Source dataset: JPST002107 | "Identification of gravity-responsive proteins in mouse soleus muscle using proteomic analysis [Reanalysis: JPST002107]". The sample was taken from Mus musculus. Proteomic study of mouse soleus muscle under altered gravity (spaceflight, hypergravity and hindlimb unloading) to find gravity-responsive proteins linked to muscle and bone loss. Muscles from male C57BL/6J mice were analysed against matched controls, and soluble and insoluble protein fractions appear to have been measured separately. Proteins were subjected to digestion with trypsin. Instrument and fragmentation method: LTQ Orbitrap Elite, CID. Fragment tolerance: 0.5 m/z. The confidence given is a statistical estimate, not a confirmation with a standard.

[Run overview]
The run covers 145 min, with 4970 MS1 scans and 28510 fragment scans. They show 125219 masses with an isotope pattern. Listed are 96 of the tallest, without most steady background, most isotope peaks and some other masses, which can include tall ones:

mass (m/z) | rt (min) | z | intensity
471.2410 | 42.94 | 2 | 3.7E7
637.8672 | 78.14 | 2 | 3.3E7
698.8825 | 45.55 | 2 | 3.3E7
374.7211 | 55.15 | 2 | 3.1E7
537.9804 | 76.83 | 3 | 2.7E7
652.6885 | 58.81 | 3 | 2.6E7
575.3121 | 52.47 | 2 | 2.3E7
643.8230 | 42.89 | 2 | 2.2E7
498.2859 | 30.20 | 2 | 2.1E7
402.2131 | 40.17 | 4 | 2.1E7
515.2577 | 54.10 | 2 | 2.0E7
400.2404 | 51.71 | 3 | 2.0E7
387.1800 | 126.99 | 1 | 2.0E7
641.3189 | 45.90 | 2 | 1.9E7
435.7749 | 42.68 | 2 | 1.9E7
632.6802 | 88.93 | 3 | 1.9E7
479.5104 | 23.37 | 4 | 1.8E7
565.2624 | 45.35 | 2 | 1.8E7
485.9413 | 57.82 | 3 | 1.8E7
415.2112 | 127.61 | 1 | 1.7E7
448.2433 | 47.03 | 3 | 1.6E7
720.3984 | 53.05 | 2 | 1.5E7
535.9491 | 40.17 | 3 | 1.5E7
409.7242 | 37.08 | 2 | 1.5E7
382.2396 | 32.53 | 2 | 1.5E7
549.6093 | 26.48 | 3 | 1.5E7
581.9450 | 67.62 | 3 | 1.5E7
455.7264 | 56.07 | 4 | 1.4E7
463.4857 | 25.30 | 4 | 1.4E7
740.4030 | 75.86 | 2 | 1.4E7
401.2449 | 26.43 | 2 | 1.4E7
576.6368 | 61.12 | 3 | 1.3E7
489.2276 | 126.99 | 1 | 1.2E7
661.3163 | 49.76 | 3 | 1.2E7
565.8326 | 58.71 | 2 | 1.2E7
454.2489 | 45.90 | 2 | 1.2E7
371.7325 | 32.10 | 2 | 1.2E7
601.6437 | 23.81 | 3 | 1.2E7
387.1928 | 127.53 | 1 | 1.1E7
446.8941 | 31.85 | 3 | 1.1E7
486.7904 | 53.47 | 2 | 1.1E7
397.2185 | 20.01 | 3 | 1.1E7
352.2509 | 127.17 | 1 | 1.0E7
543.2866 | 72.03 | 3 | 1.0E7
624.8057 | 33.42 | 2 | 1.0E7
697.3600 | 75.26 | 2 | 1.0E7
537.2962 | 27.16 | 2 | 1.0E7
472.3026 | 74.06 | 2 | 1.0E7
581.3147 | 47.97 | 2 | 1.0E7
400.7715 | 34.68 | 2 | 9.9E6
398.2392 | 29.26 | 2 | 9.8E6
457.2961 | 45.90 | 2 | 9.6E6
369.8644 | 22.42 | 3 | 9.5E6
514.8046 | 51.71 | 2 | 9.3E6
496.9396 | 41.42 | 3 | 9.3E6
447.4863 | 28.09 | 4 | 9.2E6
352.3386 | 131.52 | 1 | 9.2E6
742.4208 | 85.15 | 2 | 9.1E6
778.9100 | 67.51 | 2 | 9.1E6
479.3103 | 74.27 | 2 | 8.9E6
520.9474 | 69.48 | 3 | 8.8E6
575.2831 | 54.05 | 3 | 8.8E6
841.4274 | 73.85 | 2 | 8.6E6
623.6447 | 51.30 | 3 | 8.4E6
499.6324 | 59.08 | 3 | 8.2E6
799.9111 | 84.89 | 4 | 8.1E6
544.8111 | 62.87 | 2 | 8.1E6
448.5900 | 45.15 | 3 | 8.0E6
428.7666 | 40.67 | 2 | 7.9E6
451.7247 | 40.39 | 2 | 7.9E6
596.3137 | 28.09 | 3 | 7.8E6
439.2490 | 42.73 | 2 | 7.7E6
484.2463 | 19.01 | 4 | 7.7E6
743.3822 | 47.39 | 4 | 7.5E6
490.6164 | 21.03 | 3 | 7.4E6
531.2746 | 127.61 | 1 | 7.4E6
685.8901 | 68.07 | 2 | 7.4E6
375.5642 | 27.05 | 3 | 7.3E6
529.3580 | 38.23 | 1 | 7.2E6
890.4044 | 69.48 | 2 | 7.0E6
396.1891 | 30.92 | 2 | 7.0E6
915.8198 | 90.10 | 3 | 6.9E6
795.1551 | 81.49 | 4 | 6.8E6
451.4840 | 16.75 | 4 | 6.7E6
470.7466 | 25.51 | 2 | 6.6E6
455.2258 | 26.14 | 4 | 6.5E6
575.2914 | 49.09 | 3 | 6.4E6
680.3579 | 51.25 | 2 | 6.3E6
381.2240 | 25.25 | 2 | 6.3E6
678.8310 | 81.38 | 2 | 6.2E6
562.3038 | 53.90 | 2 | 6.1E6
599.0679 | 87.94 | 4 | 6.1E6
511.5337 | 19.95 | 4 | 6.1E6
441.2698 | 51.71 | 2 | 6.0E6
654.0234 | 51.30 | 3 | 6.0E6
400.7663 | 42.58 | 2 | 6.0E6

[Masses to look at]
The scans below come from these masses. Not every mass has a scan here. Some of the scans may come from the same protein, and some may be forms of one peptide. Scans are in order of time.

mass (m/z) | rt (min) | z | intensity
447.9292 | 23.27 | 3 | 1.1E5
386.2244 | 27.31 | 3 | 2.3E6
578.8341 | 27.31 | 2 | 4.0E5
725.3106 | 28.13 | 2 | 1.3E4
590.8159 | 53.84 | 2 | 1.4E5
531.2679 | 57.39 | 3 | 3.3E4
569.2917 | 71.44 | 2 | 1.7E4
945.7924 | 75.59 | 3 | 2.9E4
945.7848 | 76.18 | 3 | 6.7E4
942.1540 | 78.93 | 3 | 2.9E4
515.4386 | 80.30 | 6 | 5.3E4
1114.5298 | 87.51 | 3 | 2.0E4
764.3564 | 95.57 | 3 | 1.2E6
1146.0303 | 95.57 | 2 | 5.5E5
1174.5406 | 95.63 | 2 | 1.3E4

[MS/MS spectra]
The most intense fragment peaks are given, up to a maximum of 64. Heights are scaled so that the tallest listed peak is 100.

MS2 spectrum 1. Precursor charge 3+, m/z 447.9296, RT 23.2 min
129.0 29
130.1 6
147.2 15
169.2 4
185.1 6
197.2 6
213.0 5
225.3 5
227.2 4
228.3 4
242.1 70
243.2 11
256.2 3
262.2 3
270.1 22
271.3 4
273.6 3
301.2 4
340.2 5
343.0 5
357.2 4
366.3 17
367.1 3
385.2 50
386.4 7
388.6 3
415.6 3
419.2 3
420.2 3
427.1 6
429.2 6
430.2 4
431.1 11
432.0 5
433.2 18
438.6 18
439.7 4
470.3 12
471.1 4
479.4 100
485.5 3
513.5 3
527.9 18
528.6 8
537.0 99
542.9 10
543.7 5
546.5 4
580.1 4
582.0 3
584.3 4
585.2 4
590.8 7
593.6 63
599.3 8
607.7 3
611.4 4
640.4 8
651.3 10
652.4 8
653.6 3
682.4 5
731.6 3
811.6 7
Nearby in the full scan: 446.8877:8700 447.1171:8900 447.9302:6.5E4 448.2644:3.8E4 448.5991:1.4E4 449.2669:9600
Explained peaks: 147.2 y1+, 546.5 y5+, 731.6 y7+, 366.3 y7++, 431.1 y8++, 479.4 y9++, 537.0 y10++, 593.6 y11++, 270.1 b2+, 385.2 b3+, 470.3 y9-H2O++, 527.9 y10-H2O++, 242.1 a2+, 129.0 a1+ or y1-H2O+, 386.4 b3+ M+1
Peptide call: [Carbamidomethyl]-VLDPEGKGTIKK
Assignment confidence: 70%
Other possibilities: none of these [30%]

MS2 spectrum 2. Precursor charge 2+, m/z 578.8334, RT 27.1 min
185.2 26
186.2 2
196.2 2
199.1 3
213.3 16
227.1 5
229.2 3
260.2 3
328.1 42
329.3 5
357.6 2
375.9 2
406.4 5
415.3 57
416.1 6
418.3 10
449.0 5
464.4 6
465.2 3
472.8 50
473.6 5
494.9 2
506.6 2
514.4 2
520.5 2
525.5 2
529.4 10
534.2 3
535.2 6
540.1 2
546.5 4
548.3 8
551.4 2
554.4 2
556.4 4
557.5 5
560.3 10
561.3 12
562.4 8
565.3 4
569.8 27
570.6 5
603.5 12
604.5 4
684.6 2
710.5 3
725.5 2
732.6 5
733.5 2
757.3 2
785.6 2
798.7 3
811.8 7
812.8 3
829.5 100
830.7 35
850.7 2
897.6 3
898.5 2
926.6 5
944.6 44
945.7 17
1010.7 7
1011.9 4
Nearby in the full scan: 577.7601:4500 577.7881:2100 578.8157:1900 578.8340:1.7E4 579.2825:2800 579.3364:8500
Explained peaks: 260.2 y2+, 418.3 y4+, 546.5 y5+, 603.5 y6+, 732.6 y7+, 829.5 y8+, 415.3 y8++, 944.6 y9+, 472.8 y9++, 213.3 b2+, 328.1 b3+, 554.4 b5+, 897.6 b9+, 1010.7 b10+, 926.6 y9-H2O+, 185.2 a2+, 529.4 y5-NH3+ or y10++, 569.8 parent-H2O++, 604.5 y6+ M+1, 733.5 y7+ M+1, 830.7 y8+ M+1, 898.5 b9+ M+1, 945.7 y9+ M+1, 1011.9 b10+ M+1
Peptide call: VLDPEGKGTIK
Assignment confidence: 99%

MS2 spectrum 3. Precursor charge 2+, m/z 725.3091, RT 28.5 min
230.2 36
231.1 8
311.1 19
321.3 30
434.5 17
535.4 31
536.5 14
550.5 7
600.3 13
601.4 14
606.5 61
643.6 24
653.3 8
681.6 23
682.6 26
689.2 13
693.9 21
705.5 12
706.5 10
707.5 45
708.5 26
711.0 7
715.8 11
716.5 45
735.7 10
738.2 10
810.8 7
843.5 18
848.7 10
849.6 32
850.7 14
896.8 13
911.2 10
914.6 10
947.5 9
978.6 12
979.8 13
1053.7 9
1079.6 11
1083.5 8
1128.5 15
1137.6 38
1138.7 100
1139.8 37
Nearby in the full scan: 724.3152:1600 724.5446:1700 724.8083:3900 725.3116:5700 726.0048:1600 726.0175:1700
Explained peaks: -
Peptide call: unknown

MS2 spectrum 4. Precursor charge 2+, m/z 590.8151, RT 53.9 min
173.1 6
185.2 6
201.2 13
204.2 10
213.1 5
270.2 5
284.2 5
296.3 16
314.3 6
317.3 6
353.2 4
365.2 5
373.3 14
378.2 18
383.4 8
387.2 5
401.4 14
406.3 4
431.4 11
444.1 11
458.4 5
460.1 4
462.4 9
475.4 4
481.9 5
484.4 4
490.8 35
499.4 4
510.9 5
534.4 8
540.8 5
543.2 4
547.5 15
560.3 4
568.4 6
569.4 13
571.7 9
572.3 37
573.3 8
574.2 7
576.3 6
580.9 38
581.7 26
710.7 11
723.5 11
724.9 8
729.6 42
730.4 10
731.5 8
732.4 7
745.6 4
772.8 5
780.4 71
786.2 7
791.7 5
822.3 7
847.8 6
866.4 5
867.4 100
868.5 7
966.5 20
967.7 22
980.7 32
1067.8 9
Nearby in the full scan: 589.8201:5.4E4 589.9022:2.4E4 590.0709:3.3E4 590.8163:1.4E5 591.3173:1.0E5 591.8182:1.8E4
Explained peaks: -
Peptide call: none found

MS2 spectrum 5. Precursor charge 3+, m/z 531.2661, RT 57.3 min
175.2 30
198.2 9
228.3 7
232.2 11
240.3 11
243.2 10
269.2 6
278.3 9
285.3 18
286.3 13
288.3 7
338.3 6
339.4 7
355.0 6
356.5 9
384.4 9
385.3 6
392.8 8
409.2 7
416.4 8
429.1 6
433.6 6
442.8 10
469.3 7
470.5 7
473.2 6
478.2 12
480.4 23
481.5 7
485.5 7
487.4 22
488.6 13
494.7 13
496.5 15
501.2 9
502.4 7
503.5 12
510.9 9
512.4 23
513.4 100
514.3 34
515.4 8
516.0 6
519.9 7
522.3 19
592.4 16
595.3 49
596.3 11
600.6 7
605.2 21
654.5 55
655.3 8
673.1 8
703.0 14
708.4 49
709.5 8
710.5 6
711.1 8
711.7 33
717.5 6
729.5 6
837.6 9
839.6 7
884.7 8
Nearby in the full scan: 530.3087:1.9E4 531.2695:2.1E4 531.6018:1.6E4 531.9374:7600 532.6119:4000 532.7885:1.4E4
Explained peaks: 278.3 y2+, 409.2 y3+, 480.4 y4+, 595.3 y5+, 708.4 y6+, 355.0 y6++, 837.6 y7+, 605.2 y10++, 654.5 y11++, 711.7 y12++, 285.3 b2+, 384.4 b3+, 512.4 b4+, 884.7 b7+, 442.8 b7++, 592.4 b10++, 356.5 a3+, 481.5 y4+ M+1, 596.3 y5+ M+1, 709.5 y6+ M+1
Peptide call: [Carbamidomethyl]-LNVKNEELDAMMK
Assignment confidence: 85%
Other possibilities: none of these [15%]

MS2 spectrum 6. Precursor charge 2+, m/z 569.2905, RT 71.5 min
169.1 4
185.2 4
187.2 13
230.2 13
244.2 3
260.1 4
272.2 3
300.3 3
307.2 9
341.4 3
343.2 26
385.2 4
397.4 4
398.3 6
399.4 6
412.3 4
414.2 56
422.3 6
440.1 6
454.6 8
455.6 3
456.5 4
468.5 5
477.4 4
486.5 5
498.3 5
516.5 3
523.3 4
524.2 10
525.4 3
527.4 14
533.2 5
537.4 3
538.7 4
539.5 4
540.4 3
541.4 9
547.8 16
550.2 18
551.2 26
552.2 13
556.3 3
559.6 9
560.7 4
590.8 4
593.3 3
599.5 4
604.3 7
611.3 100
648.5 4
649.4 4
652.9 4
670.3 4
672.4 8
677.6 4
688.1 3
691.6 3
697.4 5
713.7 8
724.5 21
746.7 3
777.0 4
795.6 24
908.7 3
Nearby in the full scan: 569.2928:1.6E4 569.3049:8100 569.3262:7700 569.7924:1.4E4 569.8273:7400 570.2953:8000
Explained peaks: 399.4 y3+, 611.3 y5+, 724.5 y6+, 795.6 y7+, 908.7 y8+, 230.2 b1+, 343.2 b2+, 414.2 b3+, 527.4 b4+, 244.2 y2-H2O+, 593.3 y5-H2O+
Peptide call: [Carbamyl]-WLAIPDHSR
Assignment confidence: 90%

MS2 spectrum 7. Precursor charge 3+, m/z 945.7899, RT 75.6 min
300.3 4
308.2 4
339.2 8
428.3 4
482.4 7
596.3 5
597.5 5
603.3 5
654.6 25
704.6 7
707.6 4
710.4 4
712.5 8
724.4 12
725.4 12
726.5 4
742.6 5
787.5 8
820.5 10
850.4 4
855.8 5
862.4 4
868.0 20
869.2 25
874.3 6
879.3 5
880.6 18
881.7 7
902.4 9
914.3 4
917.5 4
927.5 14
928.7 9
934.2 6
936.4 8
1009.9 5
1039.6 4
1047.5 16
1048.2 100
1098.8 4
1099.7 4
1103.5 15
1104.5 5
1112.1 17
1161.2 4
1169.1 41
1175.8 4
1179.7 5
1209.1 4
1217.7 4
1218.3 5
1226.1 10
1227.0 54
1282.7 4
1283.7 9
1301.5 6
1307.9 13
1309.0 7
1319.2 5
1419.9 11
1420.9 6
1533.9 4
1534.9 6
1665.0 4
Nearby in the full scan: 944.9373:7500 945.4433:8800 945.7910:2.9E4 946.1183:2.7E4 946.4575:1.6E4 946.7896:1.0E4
Explained peaks: 308.2 y5++, 712.5 y6+, 880.6 y8+, 1307.9 y12+, 654.6 y12++, 1047.5 y19++, 1112.1 y20++, 1169.1 y21++, 1226.1 y22++, 1282.7 y23++, 879.3 y24+++, 742.6 b7+, 1419.9 y13-NH3+, 596.3 b6-NH3+, 724.4 b7-H2O+, 1179.7 b11-H2O+, 1103.5 y20-H2O++ or y20-NH3++, 881.7 y8+ M+1, 1309.0 y12+ M+1, 1420.9 y13-NH3+ M+1
Peptide call: EAALNNQ[Deamidated]PMQVMAEPSNEPAPALFHK
Assignment confidence: 50%
Other possibilities: EAALNNQPMQ[Deamidated]VMAEPSNEPAPALFHK [15%]; EAALNN[Deamidated]QPMQVMAEPSNEPAPALFHK [15%]; EAALNNQPMQVMAEPSN[Deamidated]EPAPALFHK [5%]; none of these [15%]

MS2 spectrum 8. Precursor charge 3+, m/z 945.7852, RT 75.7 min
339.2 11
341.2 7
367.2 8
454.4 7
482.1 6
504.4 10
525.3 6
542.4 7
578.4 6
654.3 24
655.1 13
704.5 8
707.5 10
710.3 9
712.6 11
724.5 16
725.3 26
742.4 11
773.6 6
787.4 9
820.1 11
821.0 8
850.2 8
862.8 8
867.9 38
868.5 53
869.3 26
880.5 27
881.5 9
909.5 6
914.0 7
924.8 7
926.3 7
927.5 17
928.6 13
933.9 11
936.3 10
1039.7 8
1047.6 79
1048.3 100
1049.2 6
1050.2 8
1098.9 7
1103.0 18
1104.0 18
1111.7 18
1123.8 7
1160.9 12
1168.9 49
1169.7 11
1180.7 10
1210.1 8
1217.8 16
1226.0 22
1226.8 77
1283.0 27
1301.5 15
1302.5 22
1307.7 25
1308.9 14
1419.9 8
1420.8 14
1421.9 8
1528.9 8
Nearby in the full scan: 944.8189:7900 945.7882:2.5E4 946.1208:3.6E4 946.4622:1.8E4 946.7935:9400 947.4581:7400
Explained peaks: 712.6 y6+, 880.5 y8+, 1123.8 y10+, 1307.7 y12+, 654.3 y12++, 820.1 y15++, 933.9 y17++, 1047.6 y19++, 1111.7 y20++, 1168.9 y21++, 1226.0 y22++, 1283.0 y23++, 742.4 b7+, 914.0 b17++, 367.2 b4-H2O+, 482.1 b5-H2O+, 725.3 b7-NH3+, 881.5 y8+ M+1, 1308.9 y12+ M+1
Peptide call: EAALN[Deamidated]NQPMQVMAEPSNEPAPALFHK
Assignment confidence: 45%
Other possibilities: EAALNN[Deamidated]QPMQVMAEPSNEPAPALFHK [35%]; EAALNNQ[Deamidated]PMQVMAEPSNEPAPALFHK [10%]

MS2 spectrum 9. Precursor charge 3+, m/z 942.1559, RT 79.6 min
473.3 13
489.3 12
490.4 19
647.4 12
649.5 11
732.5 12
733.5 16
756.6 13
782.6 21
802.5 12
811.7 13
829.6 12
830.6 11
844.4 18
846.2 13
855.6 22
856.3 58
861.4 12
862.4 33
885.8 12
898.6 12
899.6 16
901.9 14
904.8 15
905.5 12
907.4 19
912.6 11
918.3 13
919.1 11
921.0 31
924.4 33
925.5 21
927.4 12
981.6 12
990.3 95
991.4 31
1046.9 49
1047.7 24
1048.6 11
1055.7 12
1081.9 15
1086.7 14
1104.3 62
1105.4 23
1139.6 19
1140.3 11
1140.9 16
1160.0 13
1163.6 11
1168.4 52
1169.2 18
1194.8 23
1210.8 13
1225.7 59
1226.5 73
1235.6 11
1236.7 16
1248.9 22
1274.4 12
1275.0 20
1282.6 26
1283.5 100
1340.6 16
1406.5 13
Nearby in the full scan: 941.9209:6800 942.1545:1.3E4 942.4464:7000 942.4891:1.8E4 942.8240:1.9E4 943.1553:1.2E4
Explained peaks: 782.6 y7+, 862.4 y15++, 990.3 y18++, 1046.9 y19++, 1104.3 y20++, 1140.3 y21++, 1168.4 y22++, 1225.7 y23++, 1282.6 y24++, 489.3 b4+, 811.7 y14++ or y23-H2O+++
Peptide call: IFNNGADLSGITEENAPLK[Carboxymethyl]LSQAVHK
Assignment confidence: 35%
Other possibilities: none of these [65%]

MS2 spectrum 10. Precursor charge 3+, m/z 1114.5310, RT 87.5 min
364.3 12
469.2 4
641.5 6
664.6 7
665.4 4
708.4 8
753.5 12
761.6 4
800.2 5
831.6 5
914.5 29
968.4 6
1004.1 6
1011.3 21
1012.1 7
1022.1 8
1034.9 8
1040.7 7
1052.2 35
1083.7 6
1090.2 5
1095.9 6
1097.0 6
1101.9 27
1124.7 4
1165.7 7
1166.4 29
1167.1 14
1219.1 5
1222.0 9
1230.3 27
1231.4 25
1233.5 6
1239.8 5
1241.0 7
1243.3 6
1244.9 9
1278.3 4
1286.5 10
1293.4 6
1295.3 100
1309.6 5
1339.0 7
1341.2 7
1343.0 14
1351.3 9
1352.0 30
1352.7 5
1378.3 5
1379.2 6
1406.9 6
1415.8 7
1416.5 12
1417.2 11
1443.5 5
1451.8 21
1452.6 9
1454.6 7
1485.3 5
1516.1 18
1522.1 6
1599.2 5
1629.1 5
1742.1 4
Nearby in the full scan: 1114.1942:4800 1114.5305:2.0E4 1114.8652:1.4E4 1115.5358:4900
Explained peaks: 831.6 y7+, 968.4 y8+, 914.5 y16++, 1052.2 y18++, 1166.4 y20++, 1295.3 y22++, 1352.0 y23++, 1416.5 y24++, 1516.1 y26++, 753.5 b6+, 1124.7 b9+, 1011.3 b8+ or y26+++, 1222.0 y21-H2O++ or y21-NH3++, 1286.5 y22-H2O++ or y22-NH3++, 1343.0 y23-H2O++ or y23-NH3++, 1451.8 y25++ or y12-H2O+
Peptide call: FYEAELEELDFQGATEESRQ[Deamidated]HINTWVAK
Assignment confidence: 60%
Other possibilities: FYEAELEELDFQGATEESR[Deamidated]QHINTWVAK [15%]; FYEAELEELDFQGATEESRQHIN[Deamidated]TWVAK [10%]; none of these [15%]

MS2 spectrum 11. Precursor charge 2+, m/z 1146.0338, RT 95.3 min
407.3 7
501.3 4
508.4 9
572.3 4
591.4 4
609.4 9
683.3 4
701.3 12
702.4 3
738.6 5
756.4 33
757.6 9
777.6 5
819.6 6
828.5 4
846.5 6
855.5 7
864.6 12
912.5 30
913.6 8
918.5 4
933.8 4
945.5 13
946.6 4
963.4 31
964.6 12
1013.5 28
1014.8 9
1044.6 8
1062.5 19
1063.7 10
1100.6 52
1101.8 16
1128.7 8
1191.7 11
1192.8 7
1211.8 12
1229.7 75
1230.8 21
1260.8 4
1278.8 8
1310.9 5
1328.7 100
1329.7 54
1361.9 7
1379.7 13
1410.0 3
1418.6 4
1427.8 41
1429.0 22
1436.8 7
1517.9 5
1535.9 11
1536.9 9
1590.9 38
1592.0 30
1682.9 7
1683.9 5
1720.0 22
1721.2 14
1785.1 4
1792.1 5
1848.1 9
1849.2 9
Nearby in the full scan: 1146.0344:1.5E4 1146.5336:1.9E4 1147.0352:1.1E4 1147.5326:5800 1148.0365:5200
Explained peaks: 407.3 y3+, 508.4 y4+, 609.4 y5+, 756.4 y6+, 855.5 y7+, 912.5 y8+, 1013.5 y9+, 1100.6 y10+, 1229.7 y11+, 1328.7 y12+, 1427.8 y13+, 1590.9 y14+, 1720.0 y15+, 501.3 b5+, 572.3 b6+, 701.3 b7+, 864.6 b8+, 963.4 b9+, 1062.5 b10+, 1191.7 b11+, 1278.8 b12+, 1379.7 b13+, 1436.8 b14+, 1535.9 b15+, 1682.9 b16+, 591.4 y5-H2O+, 738.6 y6-H2O+, 683.3 b7-H2O+, 846.5 b8-H2O+, 945.5 b9-H2O+, 1044.6 b10-H2O+, 1418.6 b14-H2O+, 1517.9 b15-H2O+, 702.4 b7+ M+1, 913.6 y8+ M+1, 946.6 b9-H2O+ M+1, 964.6 b9+ M+1, 1063.7 b10+ M+1, 1192.8 b11+ M+1, 1230.8 y11+ M+1, 1329.7 y12+ M+1, 1429.0 y13+ M+1, 1536.9 b15+ M+1, 1592.0 y14+ M+1, 1683.9 b16+ M+1, 1721.2 y15+ M+1
Peptide call: WGEAGAEYVVESTGVFTTMEK
Assignment confidence: 99%

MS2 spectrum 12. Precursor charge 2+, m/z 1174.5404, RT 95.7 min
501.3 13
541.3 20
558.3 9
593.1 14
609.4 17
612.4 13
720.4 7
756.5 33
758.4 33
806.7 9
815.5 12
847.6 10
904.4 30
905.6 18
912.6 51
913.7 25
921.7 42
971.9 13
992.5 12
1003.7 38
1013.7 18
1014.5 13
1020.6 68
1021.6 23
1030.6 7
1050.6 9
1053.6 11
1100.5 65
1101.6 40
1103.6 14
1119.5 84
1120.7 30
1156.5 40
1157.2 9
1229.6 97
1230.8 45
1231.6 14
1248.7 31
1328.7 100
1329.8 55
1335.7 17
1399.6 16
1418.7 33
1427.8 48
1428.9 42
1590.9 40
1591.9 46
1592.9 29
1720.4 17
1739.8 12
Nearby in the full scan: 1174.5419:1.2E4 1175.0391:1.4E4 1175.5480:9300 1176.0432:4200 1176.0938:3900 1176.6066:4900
Explained peaks: 609.4 y5+, 756.5 y6+, 912.6 y8+, 1013.7 y9+, 1100.5 y10+, 1229.6 y11+, 1328.7 y12+, 1427.8 y13+, 1590.9 y14+, 501.3 b4+, 558.3 b5+, 758.4 b7+, 921.7 b8+, 1020.6 b9+, 1119.5 b10+, 1248.7 b11+, 1335.7 b12+, 1739.8 b16+, 612.4 b6-NH3+, 1418.7 b13-H2O+, 992.5 a9+, 913.7 y8+ M+1, 1014.5 y9+ M+1, 1021.6 b9+ M+1, 1101.6 y10+ M+1, 1329.8 y12+ M+1, 1428.9 y13+ M+1, 1591.9 y14+ M+1
Peptide call: [Carbamidomethyl]-WGEAGAEYVVESTGVFTTMEK
Assignment confidence: 40%
Other possibilities: WGE[Carbamidomethyl]AGAEYVVESTGVFTTMEK [15%]; none of these [45%]

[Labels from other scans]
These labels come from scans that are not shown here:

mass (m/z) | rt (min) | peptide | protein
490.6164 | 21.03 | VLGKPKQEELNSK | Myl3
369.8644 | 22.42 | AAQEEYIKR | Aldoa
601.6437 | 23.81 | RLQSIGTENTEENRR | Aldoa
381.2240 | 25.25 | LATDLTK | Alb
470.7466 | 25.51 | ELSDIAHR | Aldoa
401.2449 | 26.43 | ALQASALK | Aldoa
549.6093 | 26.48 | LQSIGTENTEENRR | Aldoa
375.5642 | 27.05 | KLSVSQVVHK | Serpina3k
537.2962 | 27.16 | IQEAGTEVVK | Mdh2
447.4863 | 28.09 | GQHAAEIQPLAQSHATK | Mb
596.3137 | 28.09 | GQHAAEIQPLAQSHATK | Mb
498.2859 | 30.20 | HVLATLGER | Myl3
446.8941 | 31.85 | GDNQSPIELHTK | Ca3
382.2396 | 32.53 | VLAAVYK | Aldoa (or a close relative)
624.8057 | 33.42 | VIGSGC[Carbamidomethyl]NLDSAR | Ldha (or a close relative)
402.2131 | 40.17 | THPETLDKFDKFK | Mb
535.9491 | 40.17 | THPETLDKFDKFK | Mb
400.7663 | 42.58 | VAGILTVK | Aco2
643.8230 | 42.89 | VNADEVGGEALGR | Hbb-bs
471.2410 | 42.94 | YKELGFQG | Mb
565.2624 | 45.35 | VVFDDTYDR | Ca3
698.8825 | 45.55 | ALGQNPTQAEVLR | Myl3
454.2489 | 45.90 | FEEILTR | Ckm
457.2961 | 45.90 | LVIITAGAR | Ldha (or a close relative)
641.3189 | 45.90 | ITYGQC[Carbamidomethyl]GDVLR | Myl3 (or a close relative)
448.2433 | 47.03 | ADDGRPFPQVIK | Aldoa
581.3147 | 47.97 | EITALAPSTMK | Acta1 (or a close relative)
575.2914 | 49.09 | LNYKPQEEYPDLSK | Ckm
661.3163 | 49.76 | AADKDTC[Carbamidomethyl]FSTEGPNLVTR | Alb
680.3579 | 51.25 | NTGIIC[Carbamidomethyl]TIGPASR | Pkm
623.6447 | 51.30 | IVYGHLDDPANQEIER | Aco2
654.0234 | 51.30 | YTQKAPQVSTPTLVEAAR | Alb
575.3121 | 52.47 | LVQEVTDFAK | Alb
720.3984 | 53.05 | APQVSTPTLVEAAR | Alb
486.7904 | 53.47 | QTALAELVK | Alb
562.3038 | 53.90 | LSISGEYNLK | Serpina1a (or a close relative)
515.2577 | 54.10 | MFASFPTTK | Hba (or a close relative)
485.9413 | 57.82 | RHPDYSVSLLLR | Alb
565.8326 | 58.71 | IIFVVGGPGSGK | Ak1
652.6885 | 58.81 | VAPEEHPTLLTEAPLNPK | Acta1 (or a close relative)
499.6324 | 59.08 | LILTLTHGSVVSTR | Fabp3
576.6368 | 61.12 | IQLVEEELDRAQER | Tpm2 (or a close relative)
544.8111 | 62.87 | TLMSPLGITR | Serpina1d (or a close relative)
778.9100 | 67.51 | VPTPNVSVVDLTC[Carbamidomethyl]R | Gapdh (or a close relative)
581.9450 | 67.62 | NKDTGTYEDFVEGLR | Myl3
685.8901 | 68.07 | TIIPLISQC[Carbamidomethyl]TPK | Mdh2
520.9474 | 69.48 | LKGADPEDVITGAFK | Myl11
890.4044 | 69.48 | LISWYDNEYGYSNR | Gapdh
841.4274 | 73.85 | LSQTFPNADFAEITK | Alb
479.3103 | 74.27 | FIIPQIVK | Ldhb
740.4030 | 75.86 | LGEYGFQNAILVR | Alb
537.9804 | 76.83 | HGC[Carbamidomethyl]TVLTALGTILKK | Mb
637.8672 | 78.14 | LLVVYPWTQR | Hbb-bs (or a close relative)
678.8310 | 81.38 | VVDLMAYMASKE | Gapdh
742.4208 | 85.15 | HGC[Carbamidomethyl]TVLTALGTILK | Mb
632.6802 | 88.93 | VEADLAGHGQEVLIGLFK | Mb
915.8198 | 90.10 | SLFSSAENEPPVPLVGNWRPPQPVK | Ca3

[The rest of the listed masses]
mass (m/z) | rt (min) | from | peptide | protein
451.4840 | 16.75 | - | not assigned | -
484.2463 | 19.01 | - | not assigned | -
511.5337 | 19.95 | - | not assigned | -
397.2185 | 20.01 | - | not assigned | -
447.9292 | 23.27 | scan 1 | [Carbamidomethyl]-VLDPEGKGTIKK (uncertain) | Myl11, if the peptide is right
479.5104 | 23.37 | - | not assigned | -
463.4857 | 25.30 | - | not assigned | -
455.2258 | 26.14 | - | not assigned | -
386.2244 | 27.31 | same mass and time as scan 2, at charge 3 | VLDPEGKGTIK | Myl11
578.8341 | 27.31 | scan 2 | VLDPEGKGTIK | Myl11
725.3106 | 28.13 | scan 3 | not assigned | -
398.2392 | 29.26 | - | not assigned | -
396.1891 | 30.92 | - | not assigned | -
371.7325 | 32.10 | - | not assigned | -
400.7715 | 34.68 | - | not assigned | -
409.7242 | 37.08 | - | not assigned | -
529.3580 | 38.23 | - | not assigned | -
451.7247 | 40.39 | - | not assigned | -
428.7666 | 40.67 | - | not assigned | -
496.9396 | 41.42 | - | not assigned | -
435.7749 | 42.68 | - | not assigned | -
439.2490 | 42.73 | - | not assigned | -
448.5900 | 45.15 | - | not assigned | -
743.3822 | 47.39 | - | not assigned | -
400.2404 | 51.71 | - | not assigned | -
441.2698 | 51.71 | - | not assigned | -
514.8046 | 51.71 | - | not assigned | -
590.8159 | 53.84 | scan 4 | not assigned | -
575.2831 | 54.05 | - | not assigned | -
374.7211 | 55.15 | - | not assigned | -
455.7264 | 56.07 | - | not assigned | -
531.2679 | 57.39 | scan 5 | [Carbamidomethyl]-LNVKNEELDAMMK | Myl11
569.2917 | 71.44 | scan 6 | [Carbamyl]-WLAIPDHSR | Eci1
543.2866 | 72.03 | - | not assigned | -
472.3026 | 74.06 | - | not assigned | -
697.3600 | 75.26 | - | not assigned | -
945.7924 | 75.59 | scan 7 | EAALNNQ[Deamidated]PMQVMAEPSNEPAPALFHK (site uncertain) | Smyd1
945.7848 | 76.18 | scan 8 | EAALN[Deamidated]NQPMQVMAEPSNEPAPALFHK (site uncertain) | Smyd1
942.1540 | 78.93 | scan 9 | IFNNGADLSGITEENAPLK[Carboxymethyl]LSQAVHK (only a guess) | Serpina1a (or a close relative), if the peptide is right
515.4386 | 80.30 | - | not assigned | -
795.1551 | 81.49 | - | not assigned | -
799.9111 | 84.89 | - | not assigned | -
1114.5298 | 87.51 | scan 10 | FYEAELEELDFQGATEESRQ[Deamidated]HINTWVAK (site uncertain) | Serpinb6
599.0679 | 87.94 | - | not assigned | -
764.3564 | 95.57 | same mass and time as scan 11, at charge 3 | WGEAGAEYVVESTGVFTTMEK | Gapdh
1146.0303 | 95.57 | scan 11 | WGEAGAEYVVESTGVFTTMEK | Gapdh
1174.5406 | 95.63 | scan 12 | [Carbamidomethyl]-WGEAGAEYVVESTGVFTTMEK (only a guess) | Gapdh, if the peptide is right
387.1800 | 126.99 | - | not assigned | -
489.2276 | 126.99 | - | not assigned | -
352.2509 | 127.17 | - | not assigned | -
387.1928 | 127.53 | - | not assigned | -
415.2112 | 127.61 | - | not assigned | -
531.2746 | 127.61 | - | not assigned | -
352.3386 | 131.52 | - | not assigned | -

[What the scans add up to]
- Scans 2 and 5: 2 peptides of Myosin regulatory light chain 11 (Myl11, P97457). These scans cover residues 60-72 and 106-116 of its 169 residues. Scan 1 may belong here too.